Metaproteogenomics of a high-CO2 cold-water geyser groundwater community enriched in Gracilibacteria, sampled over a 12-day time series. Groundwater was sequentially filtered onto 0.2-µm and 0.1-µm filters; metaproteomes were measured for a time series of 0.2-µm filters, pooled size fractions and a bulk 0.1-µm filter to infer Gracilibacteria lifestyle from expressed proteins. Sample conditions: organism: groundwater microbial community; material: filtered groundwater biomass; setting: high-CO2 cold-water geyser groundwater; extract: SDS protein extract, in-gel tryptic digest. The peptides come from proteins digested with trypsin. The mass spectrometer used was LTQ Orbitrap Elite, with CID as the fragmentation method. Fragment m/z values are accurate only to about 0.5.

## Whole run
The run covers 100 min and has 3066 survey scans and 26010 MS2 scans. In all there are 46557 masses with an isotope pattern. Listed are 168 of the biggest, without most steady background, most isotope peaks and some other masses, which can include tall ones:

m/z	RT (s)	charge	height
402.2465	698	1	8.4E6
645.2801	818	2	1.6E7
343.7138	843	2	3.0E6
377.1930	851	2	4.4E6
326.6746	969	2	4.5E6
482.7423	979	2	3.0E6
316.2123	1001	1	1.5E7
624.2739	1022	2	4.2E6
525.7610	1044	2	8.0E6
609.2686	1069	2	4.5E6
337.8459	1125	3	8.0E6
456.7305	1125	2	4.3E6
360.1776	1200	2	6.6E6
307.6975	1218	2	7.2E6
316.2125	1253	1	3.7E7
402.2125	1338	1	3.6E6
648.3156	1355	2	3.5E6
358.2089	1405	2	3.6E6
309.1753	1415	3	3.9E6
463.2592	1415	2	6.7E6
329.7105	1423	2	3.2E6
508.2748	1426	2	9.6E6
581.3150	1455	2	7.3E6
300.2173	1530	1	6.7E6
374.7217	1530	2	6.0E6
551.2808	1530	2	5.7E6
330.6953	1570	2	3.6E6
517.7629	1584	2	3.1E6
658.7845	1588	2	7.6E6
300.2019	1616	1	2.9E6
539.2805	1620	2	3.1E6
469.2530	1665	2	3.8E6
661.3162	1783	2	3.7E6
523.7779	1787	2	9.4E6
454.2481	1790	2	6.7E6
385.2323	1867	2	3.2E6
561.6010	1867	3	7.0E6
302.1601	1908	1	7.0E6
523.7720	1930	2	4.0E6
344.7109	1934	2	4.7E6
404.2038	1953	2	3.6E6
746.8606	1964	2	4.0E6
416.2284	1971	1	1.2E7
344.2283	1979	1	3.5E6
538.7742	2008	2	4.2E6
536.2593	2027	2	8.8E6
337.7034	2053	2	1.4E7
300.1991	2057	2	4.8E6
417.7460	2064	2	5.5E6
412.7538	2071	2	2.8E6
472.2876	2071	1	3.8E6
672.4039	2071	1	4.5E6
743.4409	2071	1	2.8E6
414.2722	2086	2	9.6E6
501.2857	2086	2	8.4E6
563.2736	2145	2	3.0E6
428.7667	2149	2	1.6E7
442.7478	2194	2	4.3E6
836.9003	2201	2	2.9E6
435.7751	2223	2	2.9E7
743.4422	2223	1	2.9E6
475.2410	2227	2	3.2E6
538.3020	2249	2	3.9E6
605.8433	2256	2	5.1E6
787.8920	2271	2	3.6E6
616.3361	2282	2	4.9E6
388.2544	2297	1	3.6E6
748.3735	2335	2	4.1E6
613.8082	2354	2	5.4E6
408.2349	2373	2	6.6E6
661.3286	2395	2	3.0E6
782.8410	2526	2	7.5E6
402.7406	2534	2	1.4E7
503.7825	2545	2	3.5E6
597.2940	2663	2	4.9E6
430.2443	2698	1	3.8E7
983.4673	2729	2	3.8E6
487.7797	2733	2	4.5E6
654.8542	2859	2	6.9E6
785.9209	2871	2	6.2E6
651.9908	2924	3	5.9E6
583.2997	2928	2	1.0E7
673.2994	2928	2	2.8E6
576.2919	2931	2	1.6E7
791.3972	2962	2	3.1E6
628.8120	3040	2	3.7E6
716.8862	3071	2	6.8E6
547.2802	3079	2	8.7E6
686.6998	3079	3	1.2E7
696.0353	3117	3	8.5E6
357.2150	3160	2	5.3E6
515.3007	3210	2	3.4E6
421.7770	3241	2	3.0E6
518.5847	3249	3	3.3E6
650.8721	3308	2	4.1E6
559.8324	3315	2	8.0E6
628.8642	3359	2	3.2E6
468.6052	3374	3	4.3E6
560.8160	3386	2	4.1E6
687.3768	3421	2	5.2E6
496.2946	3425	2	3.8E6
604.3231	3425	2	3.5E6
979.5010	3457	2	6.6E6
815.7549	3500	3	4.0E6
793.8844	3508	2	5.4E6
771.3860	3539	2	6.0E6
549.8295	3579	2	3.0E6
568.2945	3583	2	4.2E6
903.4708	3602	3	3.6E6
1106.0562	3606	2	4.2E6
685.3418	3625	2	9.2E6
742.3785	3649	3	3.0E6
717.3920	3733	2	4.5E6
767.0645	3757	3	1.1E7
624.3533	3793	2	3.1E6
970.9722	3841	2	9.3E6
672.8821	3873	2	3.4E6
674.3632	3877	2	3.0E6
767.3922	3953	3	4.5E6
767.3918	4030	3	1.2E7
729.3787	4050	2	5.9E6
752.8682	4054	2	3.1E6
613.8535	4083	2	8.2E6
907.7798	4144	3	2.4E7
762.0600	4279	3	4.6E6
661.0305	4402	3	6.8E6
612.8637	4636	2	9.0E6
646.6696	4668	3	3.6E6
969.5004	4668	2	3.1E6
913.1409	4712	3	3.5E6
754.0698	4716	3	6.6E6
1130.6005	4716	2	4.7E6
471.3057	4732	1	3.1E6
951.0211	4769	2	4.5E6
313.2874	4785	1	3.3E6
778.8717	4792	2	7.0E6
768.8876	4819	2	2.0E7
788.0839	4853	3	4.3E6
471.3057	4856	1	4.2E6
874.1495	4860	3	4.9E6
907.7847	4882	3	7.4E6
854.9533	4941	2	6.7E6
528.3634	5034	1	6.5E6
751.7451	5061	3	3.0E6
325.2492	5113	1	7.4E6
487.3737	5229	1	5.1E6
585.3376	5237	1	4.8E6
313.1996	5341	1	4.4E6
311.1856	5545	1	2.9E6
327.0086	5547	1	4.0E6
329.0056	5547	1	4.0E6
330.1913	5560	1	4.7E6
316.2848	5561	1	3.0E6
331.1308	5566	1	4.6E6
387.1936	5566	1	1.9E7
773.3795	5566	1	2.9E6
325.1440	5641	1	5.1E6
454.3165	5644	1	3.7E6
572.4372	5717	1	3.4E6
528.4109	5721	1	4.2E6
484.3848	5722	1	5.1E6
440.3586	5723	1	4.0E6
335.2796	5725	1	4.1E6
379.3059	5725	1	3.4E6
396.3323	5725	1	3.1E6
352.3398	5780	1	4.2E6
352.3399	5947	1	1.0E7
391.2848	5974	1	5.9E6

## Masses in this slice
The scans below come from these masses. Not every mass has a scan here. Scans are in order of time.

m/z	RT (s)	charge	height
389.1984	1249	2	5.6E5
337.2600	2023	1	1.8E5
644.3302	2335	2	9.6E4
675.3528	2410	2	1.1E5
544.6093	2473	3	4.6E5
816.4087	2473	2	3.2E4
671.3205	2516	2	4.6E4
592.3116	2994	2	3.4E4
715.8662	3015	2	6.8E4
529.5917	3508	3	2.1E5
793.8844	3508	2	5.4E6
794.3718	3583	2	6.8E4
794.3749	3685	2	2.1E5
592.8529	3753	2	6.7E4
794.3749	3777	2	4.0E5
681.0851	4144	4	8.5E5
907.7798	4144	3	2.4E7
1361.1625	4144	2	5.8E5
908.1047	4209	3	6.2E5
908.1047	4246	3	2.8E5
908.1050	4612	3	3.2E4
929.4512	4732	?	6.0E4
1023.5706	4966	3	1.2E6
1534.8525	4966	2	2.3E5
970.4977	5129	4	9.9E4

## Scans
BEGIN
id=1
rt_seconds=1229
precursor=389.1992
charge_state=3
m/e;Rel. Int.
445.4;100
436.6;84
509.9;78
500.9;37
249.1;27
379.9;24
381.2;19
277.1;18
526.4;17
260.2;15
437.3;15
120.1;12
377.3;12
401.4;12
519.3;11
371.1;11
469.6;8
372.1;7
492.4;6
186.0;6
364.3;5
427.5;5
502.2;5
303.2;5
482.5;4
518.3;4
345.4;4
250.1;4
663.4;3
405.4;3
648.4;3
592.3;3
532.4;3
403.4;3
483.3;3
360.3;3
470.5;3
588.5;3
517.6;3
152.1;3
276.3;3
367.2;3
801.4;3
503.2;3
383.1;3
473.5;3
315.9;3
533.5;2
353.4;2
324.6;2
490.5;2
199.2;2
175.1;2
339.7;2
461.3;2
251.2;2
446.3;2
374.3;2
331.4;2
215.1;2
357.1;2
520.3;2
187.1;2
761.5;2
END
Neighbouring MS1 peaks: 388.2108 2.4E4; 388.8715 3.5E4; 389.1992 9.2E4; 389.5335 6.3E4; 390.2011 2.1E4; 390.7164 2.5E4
Fragment matches:
518.3: y4
648.4: b5
761.5: b6
381.2: b6^2
509.9: b8^2
436.6: b7-H2O^2 or y7-H2O^2
445.4: b7^2 or y7^2
519.3: b4 or y8^2
120.1: imm. F
Rank 1: QFRSEIEEK
Est. probability: 40%

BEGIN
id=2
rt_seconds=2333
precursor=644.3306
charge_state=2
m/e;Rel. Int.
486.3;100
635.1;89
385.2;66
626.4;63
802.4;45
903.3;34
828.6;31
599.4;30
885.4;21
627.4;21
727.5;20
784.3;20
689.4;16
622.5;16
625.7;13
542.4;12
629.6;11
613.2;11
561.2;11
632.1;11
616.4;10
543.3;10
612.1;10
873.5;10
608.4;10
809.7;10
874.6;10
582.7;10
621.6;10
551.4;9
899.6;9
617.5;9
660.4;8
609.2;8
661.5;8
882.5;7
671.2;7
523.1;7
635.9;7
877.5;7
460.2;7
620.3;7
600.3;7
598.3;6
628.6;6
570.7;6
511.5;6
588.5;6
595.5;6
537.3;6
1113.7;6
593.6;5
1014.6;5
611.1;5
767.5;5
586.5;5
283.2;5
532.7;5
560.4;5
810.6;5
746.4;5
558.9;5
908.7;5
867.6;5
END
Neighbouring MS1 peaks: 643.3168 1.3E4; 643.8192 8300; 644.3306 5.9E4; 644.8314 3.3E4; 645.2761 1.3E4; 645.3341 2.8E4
Fragment matches:
385.2: y3
486.3: y4
599.4: y5
727.5: y6
828.6: y7
899.6: y8
1014.6: y9
551.4: y10^2
460.2: b5
561.2: b6
689.4: b7
802.4: b8
903.3: b9
1113.7: b11
882.5: y8-NH3
671.2: b7-H2O
784.3: b8-H2O
885.4: b9-H2O
635.1: p-H2O^2
600.3: y5 13C
Rank 1: ADSDATQITPLR
Est. probability: 99%

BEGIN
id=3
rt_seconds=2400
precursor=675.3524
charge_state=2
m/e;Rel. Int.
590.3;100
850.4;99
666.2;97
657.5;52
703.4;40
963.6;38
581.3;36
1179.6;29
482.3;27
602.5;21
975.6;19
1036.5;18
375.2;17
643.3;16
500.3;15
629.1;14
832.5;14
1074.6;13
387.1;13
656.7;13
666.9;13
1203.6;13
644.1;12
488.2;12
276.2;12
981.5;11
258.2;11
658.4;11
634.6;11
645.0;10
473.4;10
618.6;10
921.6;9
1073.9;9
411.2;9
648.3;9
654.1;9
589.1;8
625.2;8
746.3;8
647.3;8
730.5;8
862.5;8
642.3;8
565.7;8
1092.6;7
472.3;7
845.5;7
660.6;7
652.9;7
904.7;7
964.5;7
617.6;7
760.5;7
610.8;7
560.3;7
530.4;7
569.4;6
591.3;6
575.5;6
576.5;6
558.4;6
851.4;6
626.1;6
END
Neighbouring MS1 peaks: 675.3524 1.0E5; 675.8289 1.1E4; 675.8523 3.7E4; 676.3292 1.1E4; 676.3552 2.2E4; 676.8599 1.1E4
Fragment matches:
276.2: y2
375.2: y3
488.2: y4
602.5: y5
703.4: y6
850.4: y7
963.6: y8
1092.6: y9
1179.6: y10
590.3: y10^2
258.2: b3
387.1: b4
500.3: b5
647.3: b6
862.5: b8
975.6: b9
1074.6: b10
1203.6: b11
832.5: y7-H2O
473.4: y8-H2O^2
581.3: y10-H2O^2
482.3: b5-H2O
730.5: b7-H2O
845.5: b8-NH3
472.3: a5
666.2: p-H2O^2
851.4: y7 13C
964.5: y8 13C
Rank 1: AVSELM(+15.99)TNIVEK
Est. probability: 99%

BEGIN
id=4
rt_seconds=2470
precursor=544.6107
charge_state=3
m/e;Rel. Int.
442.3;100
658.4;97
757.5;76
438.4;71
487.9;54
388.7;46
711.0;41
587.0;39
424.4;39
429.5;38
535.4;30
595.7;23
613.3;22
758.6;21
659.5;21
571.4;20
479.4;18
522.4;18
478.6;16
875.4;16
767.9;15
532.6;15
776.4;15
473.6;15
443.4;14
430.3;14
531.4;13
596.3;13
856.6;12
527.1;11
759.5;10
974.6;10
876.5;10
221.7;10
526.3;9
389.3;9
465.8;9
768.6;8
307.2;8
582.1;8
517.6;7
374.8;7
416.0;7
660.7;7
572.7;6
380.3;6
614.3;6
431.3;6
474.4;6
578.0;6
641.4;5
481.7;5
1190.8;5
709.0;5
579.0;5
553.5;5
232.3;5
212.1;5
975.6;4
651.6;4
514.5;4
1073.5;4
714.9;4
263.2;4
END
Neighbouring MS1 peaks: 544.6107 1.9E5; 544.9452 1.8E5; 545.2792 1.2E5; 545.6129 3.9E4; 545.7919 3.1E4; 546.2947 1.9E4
Fragment matches:
232.3: y2
442.3: y4
221.7: y4^2
571.4: y5
658.4: y6
757.5: y7
856.6: y8
711.0: y12^2
767.9: y13^2
212.1: b2
613.3: b5
307.2: b5^2
776.4: b6
388.7: b6^2
875.4: b7
438.4: b7^2
974.6: b8
487.9: b8^2
531.4: b9^2
1190.8: b10
595.7: b10^2
424.4: y4-H2O
641.4: y6-NH3
522.4: b9-H2O^2
587.0: b10-H2O^2
443.4: y4 13C
614.3: b5 13C
659.5: y6 13C
758.6: y7 13C
876.5: b7 13C
975.6: b8 13C
Rank 1: PNTYHYVVSEPLGR
Est. probability: 99%

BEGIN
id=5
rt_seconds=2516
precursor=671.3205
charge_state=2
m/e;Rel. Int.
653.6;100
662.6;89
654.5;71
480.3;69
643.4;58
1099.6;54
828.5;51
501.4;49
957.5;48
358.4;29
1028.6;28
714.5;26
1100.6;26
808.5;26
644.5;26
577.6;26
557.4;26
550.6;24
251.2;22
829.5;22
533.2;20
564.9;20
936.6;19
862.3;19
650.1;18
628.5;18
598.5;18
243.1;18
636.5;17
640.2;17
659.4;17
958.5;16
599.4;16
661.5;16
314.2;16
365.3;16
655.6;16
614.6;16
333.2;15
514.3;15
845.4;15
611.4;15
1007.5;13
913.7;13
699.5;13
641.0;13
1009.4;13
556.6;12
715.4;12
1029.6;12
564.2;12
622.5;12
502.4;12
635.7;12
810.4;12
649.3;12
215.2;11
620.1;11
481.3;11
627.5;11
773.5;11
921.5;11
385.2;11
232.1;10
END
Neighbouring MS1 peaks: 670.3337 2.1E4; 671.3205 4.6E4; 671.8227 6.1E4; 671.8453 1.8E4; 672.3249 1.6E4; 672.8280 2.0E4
Fragment matches:
232.1: y2
333.2: y3
480.3: y4
643.4: y5
714.5: y6
828.5: y7
957.5: y8
1028.6: y9
1099.6: y10
550.6: y10^2
243.1: b2
314.2: b3
385.2: b4
514.3: b5
628.5: b6
699.5: b7
862.3: b8
1009.4: b9
845.4: b8-NH3
215.2: a2 or y2-NH3
662.6: p-H2O^2
481.3: y4 13C
644.5: y5 13C
715.4: y6 13C
829.5: y7 13C
958.5: y8 13C
1029.6: y9 13C
1100.6: y10 13C
Rank 1: LEAAENAYFTGR
Est. probability: 90%

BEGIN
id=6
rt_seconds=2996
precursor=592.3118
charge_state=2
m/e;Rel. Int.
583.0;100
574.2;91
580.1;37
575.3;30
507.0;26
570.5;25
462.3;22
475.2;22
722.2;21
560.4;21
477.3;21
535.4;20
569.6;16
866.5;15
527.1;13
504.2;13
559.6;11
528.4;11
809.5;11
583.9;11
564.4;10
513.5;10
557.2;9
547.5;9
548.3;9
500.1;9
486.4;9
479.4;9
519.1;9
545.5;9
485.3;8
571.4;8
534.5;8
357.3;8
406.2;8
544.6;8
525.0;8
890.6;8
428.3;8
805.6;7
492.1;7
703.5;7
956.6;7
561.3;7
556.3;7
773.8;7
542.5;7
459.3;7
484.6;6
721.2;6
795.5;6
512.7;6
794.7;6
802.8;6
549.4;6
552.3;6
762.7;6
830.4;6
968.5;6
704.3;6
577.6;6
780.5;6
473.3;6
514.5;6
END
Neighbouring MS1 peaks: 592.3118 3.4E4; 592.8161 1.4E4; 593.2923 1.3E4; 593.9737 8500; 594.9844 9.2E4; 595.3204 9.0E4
Fragment matches:
575.3: y5
866.5: y8
890.6: b9-H2O
357.3: b4-H2O or y3-H2O
462.3: y4 or b5
722.2: b7 or y6
809.5: y7 or b8
583.0: p-H2O^2
Rank 1: LGM(+15.99)GSFLSVTR
Est. probability: 90%

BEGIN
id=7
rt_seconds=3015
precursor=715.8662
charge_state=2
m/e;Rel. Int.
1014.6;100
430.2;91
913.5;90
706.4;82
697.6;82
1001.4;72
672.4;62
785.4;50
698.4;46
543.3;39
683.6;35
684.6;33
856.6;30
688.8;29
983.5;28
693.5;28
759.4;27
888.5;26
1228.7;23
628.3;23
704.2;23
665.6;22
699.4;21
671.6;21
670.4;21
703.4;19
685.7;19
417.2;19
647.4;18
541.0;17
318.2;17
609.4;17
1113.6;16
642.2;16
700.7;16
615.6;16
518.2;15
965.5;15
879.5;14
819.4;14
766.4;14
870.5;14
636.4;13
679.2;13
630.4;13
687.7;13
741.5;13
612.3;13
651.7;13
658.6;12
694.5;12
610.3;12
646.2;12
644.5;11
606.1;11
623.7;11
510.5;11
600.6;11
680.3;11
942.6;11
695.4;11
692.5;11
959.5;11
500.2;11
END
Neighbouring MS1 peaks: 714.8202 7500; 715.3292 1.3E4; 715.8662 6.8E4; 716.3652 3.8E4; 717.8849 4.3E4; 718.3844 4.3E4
Fragment matches:
430.2: y4
543.3: y5
672.4: y6
785.4: y7
856.6: y8
913.5: y9
1014.6: y10
1113.6: y11
1228.7: y12
665.6: y13^2
318.2: b3
417.2: b4
518.2: b5
646.2: b7
759.4: b8
888.5: b9
1001.4: b10
500.2: b5-H2O
628.3: b7-H2O
741.5: b8-H2O
983.5: b10-H2O
706.4: p-H2O^2
Rank 1: TTDVTGAIELPEGK
Est. probability: 90%

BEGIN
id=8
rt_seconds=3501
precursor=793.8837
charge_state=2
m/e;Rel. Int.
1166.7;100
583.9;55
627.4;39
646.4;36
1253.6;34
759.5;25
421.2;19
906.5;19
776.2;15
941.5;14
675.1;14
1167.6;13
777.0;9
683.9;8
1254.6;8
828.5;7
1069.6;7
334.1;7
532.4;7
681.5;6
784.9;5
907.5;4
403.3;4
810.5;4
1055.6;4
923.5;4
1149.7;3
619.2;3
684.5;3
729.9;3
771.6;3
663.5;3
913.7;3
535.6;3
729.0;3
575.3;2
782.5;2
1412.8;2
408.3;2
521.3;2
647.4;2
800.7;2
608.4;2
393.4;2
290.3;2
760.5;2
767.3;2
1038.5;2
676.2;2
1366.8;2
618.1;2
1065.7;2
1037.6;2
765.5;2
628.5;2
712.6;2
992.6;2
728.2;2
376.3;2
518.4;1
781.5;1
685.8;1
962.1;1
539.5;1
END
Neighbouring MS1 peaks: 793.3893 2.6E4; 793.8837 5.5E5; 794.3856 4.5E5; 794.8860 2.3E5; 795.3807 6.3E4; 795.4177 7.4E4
Fragment matches:
290.3: y2
532.4: y4
646.4: y5
759.5: y6
906.5: y7
1069.6: y8
535.6: y8^2
1166.7: y9
583.9: y9^2
1253.6: y10
627.4: y10^2
683.9: y11^2
334.1: b3
421.2: b4
518.4: b5
681.5: b6
828.5: b7
941.5: b8
1055.6: b9
1412.8: b12
1149.7: y9-NH3
675.1: y11-H2O^2
403.3: b4-H2O
663.5: b6-H2O
810.5: b7-H2O
923.5: b8-H2O
647.4: y5 13C
760.5: y6 13C
907.5: y7 13C
1167.6: y9 13C
1254.6: y10 13C
Rank 1: GYLSPYFINNQDR
Est. probability: 99%

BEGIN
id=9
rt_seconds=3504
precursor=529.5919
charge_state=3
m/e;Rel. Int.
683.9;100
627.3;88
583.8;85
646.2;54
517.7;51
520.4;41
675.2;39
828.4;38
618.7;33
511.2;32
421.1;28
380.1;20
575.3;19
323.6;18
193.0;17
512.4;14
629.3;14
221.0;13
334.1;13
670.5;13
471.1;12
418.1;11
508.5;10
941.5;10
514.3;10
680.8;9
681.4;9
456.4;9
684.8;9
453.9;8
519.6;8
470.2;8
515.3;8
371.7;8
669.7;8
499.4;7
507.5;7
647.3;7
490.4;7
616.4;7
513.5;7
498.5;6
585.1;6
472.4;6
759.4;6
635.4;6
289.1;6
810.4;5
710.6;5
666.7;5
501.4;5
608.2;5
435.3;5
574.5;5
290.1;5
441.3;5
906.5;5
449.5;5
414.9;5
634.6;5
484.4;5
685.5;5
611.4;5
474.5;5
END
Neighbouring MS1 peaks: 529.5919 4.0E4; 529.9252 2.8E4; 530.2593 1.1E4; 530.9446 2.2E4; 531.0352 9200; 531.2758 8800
Same neutral mass as scan 8, at another charge and at about the same time. Recurring here: that scan's b4, b7, b8, y5, y7, y9^2, y10^2 and y11^2.
Fragment matches:
418.1: y3
646.2: y5
323.6: y5^2
380.1: y6^2
906.5: y7
453.9: y7^2
583.8: y9^2
627.3: y10^2
683.9: y11^2
221.0: b2
334.1: b3
421.1: b4
828.4: b7
941.5: b8
471.1: b8^2
585.1: b10^2
193.0: a2
647.3: y5 13C
Rank 1: GYLSPYFINNQDR
Est. probability: 99%

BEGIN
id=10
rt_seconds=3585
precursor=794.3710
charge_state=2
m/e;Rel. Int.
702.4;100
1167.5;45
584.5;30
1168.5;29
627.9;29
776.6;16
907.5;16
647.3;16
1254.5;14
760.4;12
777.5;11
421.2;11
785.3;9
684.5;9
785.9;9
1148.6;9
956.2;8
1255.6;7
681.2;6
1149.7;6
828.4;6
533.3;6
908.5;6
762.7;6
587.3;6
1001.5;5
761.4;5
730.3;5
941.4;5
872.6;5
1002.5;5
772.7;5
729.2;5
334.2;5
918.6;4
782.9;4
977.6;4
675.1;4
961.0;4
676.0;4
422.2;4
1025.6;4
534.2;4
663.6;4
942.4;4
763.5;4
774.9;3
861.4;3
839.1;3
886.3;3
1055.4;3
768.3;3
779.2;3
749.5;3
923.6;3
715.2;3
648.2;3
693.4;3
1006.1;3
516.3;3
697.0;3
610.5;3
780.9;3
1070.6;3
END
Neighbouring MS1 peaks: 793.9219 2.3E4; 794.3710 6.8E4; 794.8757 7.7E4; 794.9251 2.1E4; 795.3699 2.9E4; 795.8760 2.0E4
Compared with scan 9, the neutral mass is about 0.97 Da heavier. Recurring here: scan 9's b3, b4, b7 and b8.
Fragment matches:
533.3: y4
647.3: y5
760.4: y6
907.5: y7
1070.6: y8
1167.5: y9
584.5: y9^2
1254.5: y10
627.9: y10^2
684.5: y11^2
334.2: b3
421.2: b4
828.4: b7
941.4: b8
923.6: b8-H2O
785.3: p-H2O^2
422.2: b4 13C
648.2: y5 13C
761.4: y6 13C
908.5: y7 13C
942.4: b8 13C
1168.5: y9 13C
1255.6: y10 13C
Rank 1: GYLSPYFINN(+0.98)QDR
Est. probability: 50%
Other contenders: GYLSPYFINNQ(+0.98)DR [45%]
Localization is not certain.

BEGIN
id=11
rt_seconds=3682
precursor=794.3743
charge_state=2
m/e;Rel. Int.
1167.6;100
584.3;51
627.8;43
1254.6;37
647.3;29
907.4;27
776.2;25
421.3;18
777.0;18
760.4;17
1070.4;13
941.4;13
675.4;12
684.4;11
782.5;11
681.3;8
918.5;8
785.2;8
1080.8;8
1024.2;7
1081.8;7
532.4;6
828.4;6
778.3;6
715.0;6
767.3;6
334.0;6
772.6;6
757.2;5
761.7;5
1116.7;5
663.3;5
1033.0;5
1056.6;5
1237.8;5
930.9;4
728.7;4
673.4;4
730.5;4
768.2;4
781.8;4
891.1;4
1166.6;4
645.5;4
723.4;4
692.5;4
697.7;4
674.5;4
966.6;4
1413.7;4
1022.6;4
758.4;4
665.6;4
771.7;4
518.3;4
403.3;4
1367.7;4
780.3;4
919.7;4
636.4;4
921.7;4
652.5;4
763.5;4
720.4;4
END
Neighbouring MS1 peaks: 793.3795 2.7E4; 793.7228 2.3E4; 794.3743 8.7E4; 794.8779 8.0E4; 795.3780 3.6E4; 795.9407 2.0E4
Relative to scan 9, the neutral mass is about 0.98 Da heavier. Recurring here: that scan's b4, b7, b8 and y11^2.
Fragment matches:
532.4: y4
647.3: y5
760.4: y6
907.4: y7
1070.4: y8
1167.6: y9
584.3: y9^2
1254.6: y10
627.8: y10^2
1367.7: y11
684.4: y11^2
421.3: b4
518.3: b5
681.3: b6
828.4: b7
941.4: b8
1056.6: b9
1413.7: b12
675.4: y11-H2O^2
403.3: b4-H2O
663.3: b6-H2O
Rank 1: GYLSPYFIN(+0.98)NQDR
Est. probability: 95%

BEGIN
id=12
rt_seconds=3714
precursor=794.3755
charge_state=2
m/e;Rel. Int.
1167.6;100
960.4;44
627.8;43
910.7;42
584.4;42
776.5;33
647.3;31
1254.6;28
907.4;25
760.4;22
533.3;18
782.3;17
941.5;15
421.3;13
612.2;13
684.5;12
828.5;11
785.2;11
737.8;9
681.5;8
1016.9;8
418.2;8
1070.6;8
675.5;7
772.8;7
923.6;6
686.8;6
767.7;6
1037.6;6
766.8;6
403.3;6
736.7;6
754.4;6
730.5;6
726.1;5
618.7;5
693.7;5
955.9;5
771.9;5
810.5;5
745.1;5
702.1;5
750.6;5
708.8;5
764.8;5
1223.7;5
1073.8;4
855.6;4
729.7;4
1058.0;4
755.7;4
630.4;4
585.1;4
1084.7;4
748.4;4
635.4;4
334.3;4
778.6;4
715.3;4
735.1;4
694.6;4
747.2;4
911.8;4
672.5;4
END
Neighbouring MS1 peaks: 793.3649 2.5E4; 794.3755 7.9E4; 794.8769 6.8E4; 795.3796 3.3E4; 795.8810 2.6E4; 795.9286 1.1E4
Same precursor as scan 11. A modification may sit on another residue here, which would move the fragments between the two sites. Recurring here: scan 11's y6, y7, y8, y9, y9^2, y10, y10^2 and y11^2.
Fragment matches:
418.2: y3
533.3: y4
647.3: y5
760.4: y6
907.4: y7
1070.6: y8
1167.6: y9
584.4: y9^2
1254.6: y10
627.8: y10^2
684.5: y11^2
334.3: b3
421.3: b4
681.5: b6
828.5: b7
941.5: b8
630.4: y5-NH3
403.3: b4-H2O
810.5: b7-H2O
923.6: b8-H2O
1037.6: b9-H2O
785.2: p-H2O^2
Rank 1: GYLSPYFINN(+0.98)QDR
Est. probability: 80%
Other contenders: GYLSPYFINNQ(+0.98)DR [15%]
Localization is not certain.

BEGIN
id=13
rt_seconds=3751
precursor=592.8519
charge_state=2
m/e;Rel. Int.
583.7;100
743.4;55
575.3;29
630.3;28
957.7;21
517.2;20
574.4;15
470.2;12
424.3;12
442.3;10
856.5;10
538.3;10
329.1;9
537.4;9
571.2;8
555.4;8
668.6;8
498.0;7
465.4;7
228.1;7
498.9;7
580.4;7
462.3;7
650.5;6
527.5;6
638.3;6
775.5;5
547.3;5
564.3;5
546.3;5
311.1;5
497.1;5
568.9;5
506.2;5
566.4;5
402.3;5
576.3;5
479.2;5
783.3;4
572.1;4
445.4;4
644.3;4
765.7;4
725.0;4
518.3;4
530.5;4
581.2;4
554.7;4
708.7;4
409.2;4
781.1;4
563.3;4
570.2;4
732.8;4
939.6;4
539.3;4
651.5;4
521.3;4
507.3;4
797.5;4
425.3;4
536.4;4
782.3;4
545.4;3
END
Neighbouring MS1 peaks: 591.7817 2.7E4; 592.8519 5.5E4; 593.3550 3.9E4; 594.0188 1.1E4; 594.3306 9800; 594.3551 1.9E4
Fragment matches:
402.3: y3
517.2: y4
630.3: y5
743.4: y6
856.5: y7
957.7: y8
228.1: b2
329.1: b3
442.3: b4
555.4: b5
668.6: b6
939.6: y8-H2O
470.2: y8-H2O^2
311.1: b3-H2O
424.3: b4-H2O
537.4: b5-H2O
538.3: b5-NH3
650.5: b6-H2O
583.7: p-H2O^2
518.3: y4 13C
539.3: b5-NH3 13C
Rank 1: LNTILIDLNR
Est. probability: 50%
Other contenders: INTILIDLNR [50%]
Leucine and isoleucine cannot be told apart here.

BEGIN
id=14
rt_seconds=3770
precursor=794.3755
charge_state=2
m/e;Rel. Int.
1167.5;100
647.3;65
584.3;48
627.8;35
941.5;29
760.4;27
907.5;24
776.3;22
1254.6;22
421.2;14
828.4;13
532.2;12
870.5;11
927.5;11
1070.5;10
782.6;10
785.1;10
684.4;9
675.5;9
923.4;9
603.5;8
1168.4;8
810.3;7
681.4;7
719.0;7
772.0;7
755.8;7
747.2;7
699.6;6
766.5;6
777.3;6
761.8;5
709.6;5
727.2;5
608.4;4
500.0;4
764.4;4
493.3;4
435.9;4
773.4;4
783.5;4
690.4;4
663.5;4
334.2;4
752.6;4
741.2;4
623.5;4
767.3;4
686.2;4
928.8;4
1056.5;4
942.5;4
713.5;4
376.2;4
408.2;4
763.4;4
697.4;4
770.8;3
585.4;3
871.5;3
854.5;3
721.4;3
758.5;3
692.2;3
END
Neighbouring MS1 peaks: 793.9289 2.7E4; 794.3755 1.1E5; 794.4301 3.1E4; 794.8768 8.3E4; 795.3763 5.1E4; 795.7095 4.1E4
Same precursor as scan 11. Recurring here: that scan's y6, y7, y8, y9, y9^2, y10, y10^2 and y11^2.
Fragment matches:
532.2: y4
647.3: y5
760.4: y6
907.5: y7
1070.5: y8
1167.5: y9
584.3: y9^2
1254.6: y10
627.8: y10^2
684.4: y11^2
334.2: b3
421.2: b4
681.4: b6
828.4: b7
941.5: b8
1056.5: b9
675.5: y11-H2O^2
810.3: b7-H2O
923.4: b8-H2O
942.5: b8 13C
1168.4: y9 13C
Rank 1: GYLSPYFIN(+0.98)NQDR
Est. probability: 98%

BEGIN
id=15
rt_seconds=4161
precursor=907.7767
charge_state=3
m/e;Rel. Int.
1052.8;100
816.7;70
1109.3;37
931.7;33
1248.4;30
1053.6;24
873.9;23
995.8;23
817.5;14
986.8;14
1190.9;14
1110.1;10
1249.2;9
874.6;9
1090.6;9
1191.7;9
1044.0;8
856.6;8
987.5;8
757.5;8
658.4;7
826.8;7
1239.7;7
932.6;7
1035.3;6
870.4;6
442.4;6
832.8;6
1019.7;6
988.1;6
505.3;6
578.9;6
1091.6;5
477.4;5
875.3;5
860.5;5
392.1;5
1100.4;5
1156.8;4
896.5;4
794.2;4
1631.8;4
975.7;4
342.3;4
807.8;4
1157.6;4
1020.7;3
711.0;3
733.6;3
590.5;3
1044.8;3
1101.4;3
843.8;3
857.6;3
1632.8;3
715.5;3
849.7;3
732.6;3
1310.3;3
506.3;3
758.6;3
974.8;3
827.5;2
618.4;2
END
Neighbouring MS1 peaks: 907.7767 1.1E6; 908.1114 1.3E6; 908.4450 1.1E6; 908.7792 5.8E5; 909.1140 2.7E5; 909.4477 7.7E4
Compared with scan 4, this peptide measures about 1089.50 Da heavier. Shared peaks include that scan's y4, y6, y7, y8 and y12^2.
Fragment matches:
442.4: y4
658.4: y6
757.5: y7
856.6: y8
1019.7: y9
1156.8: y10
578.9: y10^2
711.0: y12^2
1631.8: y14
816.7: y14^2
873.9: y15^2
931.7: y16^2
995.8: y17^2
1052.8: y18^2
1109.3: y19^2
1190.9: y20^2
1248.4: y21^2
342.3: b3
505.3: b4
618.4: b5
732.6: b6
860.5: b7
975.7: b8
1090.6: b9
986.8: y17-H2O^2
715.5: b6-NH3
477.4: a4
590.5: a5
1044.0: y18-H2O^2 or y18-NH3^2
506.3: b4 13C
758.6: y7 13C
857.6: y8 13C
1020.7: y9 13C
1091.6: b9 13C
1157.6: y10 13C
1632.8: y14 13C
Rank 1: LLDYLNQDDPNTYHYVVSEPLGR
Est. probability: 99%

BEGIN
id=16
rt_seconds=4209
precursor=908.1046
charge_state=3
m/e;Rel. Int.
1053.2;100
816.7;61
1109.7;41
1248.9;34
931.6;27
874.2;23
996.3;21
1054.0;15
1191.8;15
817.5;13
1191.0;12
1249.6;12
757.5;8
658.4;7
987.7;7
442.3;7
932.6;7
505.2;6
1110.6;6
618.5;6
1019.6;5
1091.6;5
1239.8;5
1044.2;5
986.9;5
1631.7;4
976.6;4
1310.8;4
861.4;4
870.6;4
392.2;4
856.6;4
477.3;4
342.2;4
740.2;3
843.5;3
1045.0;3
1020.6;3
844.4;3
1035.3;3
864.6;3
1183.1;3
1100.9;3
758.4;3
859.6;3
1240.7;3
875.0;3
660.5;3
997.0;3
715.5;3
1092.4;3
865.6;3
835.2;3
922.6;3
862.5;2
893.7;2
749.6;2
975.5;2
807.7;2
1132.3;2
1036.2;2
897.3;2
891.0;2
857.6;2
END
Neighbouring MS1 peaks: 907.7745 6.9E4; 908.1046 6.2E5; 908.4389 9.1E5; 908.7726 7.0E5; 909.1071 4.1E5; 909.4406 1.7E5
Compared with scan 15, this peptide measures about 0.98 Da heavier. Shared peaks include that scan's y14, y14^2, y15^2, y16^2, y17^2, y18^2, y19^2 and y20^2.
Fragment matches:
442.3: y4
658.4: y6
757.5: y7
856.6: y8
1019.6: y9
660.5: y11^2
1631.7: y14
816.7: y14^2
874.2: y15^2
931.6: y16^2
996.3: y17^2
1053.2: y18^2
1109.7: y19^2
1191.0: y20^2
1248.9: y21^2
342.2: b3
505.2: b4
618.5: b5
861.4: b7
976.6: b8
1091.6: b9
715.5: b6-NH3
477.3: a4
758.4: y7 13C
857.6: y8 13C
862.5: b7 13C
1020.6: y9 13C
1092.4: b9 13C
Rank 1: LLDYLNQ(+0.98)DDPNTYHYVVSEPLGR
Est. probability: 80%
Other contenders: LLDYLN(+0.98)QDDPNTYHYVVSEPLGR [20%]
Localization is not certain.

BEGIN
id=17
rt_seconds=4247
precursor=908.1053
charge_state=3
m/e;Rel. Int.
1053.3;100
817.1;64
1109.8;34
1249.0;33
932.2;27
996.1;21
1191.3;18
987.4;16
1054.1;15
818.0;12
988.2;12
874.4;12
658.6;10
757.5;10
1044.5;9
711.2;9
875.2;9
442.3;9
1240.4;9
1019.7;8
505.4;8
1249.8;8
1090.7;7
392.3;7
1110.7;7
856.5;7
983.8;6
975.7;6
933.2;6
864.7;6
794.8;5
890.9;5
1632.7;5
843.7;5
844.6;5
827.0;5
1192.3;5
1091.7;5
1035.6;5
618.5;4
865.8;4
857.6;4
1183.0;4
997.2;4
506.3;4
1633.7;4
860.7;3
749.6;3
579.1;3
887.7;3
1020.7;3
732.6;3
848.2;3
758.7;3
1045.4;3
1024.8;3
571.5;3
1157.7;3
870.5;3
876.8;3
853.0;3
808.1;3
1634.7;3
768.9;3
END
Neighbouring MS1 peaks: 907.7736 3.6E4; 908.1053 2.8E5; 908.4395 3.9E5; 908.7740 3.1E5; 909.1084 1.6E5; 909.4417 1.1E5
Against scan 15, the neutral mass is about 0.99 Da heavier. Recurring here: that scan's y8, y9, y12^2, y14^2, y17^2, y18^2, y19^2 and y20^2.
Fragment matches:
442.3: y4
571.5: y5
658.6: y6
757.5: y7
856.5: y8
1019.7: y9
711.2: y12^2
817.1: y14^2
874.4: y15^2
932.2: y16^2
996.1: y17^2
1053.3: y18^2
1109.8: y19^2
1191.3: y20^2
1249.0: y21^2
505.4: b4
618.5: b5
732.6: b6
860.7: b7
975.7: b8
1090.7: b9
983.8: b16^2
808.1: y14-H2O^2
506.3: b4 13C
758.7: y7 13C
857.6: y8 13C
1020.7: y9 13C
1091.7: b9 13C
Rank 1: LLDYLNQDDPN(+0.98)TYHYVVSEPLGR
Est. probability: 75%

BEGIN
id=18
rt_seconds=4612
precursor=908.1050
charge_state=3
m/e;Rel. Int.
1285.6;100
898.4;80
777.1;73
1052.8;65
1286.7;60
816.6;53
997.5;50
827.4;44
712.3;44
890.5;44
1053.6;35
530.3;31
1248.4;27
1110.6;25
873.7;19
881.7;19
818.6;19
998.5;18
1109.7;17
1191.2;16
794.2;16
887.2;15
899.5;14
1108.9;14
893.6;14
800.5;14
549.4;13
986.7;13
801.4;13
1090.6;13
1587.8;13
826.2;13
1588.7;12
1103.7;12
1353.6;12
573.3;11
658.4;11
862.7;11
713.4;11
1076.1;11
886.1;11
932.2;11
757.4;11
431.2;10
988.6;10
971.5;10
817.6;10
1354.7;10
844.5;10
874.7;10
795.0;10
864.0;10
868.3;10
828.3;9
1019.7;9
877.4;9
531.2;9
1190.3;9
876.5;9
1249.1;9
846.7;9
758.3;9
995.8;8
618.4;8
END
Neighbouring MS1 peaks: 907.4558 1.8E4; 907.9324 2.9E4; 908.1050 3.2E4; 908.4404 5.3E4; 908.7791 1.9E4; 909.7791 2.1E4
Relative to scan 15, this peptide measures about 0.98 Da heavier. Recurring here: scan 15's b9, y6, y7, y9, y14^2, y18^2, y19^2 and y20^2.
Fragment matches:
658.4: y6
757.4: y7
1019.7: y9
816.6: y14^2
932.2: y16^2
1052.8: y18^2
1109.7: y19^2
1191.2: y20^2
618.4: b5
1090.6: b9
Rank 1: LLDYLNQDDPN(+0.98)TYHYVVSEPLGR
Est. probability: 60%
Other contenders: LLDYLN(+0.98)QDDPNTYHYVVSEPLGR [15%]; LLDYLNQ(+0.98)DDPNTYHYVVSEPLGR [10%]
Localization is not certain.

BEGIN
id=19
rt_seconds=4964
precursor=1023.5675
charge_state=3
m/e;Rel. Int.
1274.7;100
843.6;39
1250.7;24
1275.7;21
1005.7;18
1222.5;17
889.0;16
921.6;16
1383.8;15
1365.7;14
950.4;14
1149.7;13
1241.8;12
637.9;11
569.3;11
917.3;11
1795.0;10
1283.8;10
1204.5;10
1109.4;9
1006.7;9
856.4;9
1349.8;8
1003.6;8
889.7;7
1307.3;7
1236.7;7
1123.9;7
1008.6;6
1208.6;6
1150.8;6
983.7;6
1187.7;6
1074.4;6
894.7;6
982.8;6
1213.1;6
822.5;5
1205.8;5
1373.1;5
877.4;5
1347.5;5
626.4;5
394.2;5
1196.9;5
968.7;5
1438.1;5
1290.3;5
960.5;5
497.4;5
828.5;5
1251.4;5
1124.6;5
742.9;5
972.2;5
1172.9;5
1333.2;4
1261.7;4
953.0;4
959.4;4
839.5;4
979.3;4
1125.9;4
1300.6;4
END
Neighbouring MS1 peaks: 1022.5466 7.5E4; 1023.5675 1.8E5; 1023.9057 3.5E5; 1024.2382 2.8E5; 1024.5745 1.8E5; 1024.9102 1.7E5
Fragment matches:
394.2: y8^2
950.4: y9
1274.7: y12
637.9: y12^2
843.6: y17^2
917.3: y18^2
960.5: y19^2
1124.6: y22^2
1222.5: y24^2
1250.7: y25^2
1307.3: y26^2
569.3: b5
626.4: b6
822.5: b8
921.6: b9
1149.7: b11
1236.7: b12
1383.8: b13
1795.0: b18
1003.6: b20^2
1283.8: b25^2
1333.2: b26^2
1213.1: y24-H2O^2
1241.8: y25-H2O^2
839.5: b17-H2O^2
889.0: b18-H2O^2
1150.8: b11 13C
1275.7: y12 13C
Rank 1: LTQIIGPVVDISFPAGSVPNIYNAVVISGK
Est. probability: 90%

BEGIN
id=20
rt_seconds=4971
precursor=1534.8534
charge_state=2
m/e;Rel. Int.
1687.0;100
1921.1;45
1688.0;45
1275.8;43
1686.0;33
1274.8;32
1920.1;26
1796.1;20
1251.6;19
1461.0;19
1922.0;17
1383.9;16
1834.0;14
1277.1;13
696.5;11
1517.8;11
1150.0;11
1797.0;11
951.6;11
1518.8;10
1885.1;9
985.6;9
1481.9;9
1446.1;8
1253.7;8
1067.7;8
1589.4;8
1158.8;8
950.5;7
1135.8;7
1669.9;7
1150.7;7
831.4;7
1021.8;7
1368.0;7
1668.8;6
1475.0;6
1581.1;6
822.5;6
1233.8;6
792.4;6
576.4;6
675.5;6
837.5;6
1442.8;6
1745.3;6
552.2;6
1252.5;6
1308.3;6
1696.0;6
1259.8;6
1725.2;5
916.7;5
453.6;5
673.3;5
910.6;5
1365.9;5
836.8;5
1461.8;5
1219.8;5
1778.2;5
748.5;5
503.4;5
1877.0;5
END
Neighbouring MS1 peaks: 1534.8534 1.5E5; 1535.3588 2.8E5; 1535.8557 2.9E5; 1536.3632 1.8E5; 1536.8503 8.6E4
The same neutral mass as scan 19, at another charge and at about the same time. The peaks in common include scan 19's b8, b13, y9 and y12.
Fragment matches:
503.4: y5
950.5: y9
1274.8: y12
1461.0: y14
1517.8: y15
1686.0: y17
1920.1: y19
822.5: b8
1383.9: b13
1696.0: b17
951.6: y19-H2O^2
1219.8: b12-NH3
1365.9: b13-H2O
1778.2: b18-NH3
1581.1: a16
1518.8: y15 13C
Rank 1: LTQIIGPVVDISFPAGSVPNIYNAVVISGK
Est. probability: 90%

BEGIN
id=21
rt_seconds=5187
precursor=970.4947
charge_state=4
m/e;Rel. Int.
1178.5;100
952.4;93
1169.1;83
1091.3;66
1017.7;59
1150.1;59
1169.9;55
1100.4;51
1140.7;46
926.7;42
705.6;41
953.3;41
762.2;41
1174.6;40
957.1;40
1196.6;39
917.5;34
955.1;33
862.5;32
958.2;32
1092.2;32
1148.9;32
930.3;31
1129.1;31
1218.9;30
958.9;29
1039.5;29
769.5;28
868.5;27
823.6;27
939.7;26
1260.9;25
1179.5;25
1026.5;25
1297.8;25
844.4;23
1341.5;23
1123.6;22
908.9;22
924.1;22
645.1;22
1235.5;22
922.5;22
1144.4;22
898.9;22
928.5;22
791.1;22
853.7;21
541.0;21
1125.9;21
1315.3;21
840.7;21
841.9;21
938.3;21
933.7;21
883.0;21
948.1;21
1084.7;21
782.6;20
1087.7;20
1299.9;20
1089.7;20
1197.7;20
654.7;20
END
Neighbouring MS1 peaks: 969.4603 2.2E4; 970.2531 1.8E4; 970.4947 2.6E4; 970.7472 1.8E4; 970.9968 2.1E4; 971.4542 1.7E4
Fragment matches: none made
Rank 1: unassigned

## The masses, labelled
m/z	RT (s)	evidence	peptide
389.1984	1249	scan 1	QFRSEIEEK (only a guess)
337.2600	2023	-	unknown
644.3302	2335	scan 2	ADSDATQITPLR
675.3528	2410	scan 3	AVSELM(+15.99)TNIVEK
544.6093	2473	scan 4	PNTYHYVVSEPLGR
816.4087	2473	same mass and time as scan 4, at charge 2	PNTYHYVVSEPLGR
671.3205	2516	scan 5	LEAAENAYFTGR
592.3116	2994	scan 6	LGM(+15.99)GSFLSVTR
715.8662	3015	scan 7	TTDVTGAIELPEGK
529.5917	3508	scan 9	GYLSPYFINNQDR
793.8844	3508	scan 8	GYLSPYFINNQDR
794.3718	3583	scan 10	GYLSPYFINN(+0.98)QDR (site uncertain)
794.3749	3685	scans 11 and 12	GYLSPYFIN(+0.98)NQDR
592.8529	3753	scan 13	LNTILIDLNR (I or L uncertain)
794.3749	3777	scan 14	GYLSPYFIN(+0.98)NQDR
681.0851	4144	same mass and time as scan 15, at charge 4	LLDYLNQDDPNTYHYVVSEPLGR
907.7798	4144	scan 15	LLDYLNQDDPNTYHYVVSEPLGR
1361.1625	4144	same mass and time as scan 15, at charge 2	LLDYLNQDDPNTYHYVVSEPLGR
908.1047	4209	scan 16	LLDYLNQ(+0.98)DDPNTYHYVVSEPLGR (site uncertain)
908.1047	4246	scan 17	LLDYLNQDDPN(+0.98)TYHYVVSEPLGR (uncertain)
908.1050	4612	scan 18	LLDYLNQDDPN(+0.98)TYHYVVSEPLGR (site uncertain)
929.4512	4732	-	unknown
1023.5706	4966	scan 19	LTQIIGPVVDISFPAGSVPNIYNAVVISGK
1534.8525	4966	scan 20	LTQIIGPVVDISFPAGSVPNIYNAVVISGK
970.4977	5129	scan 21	unknown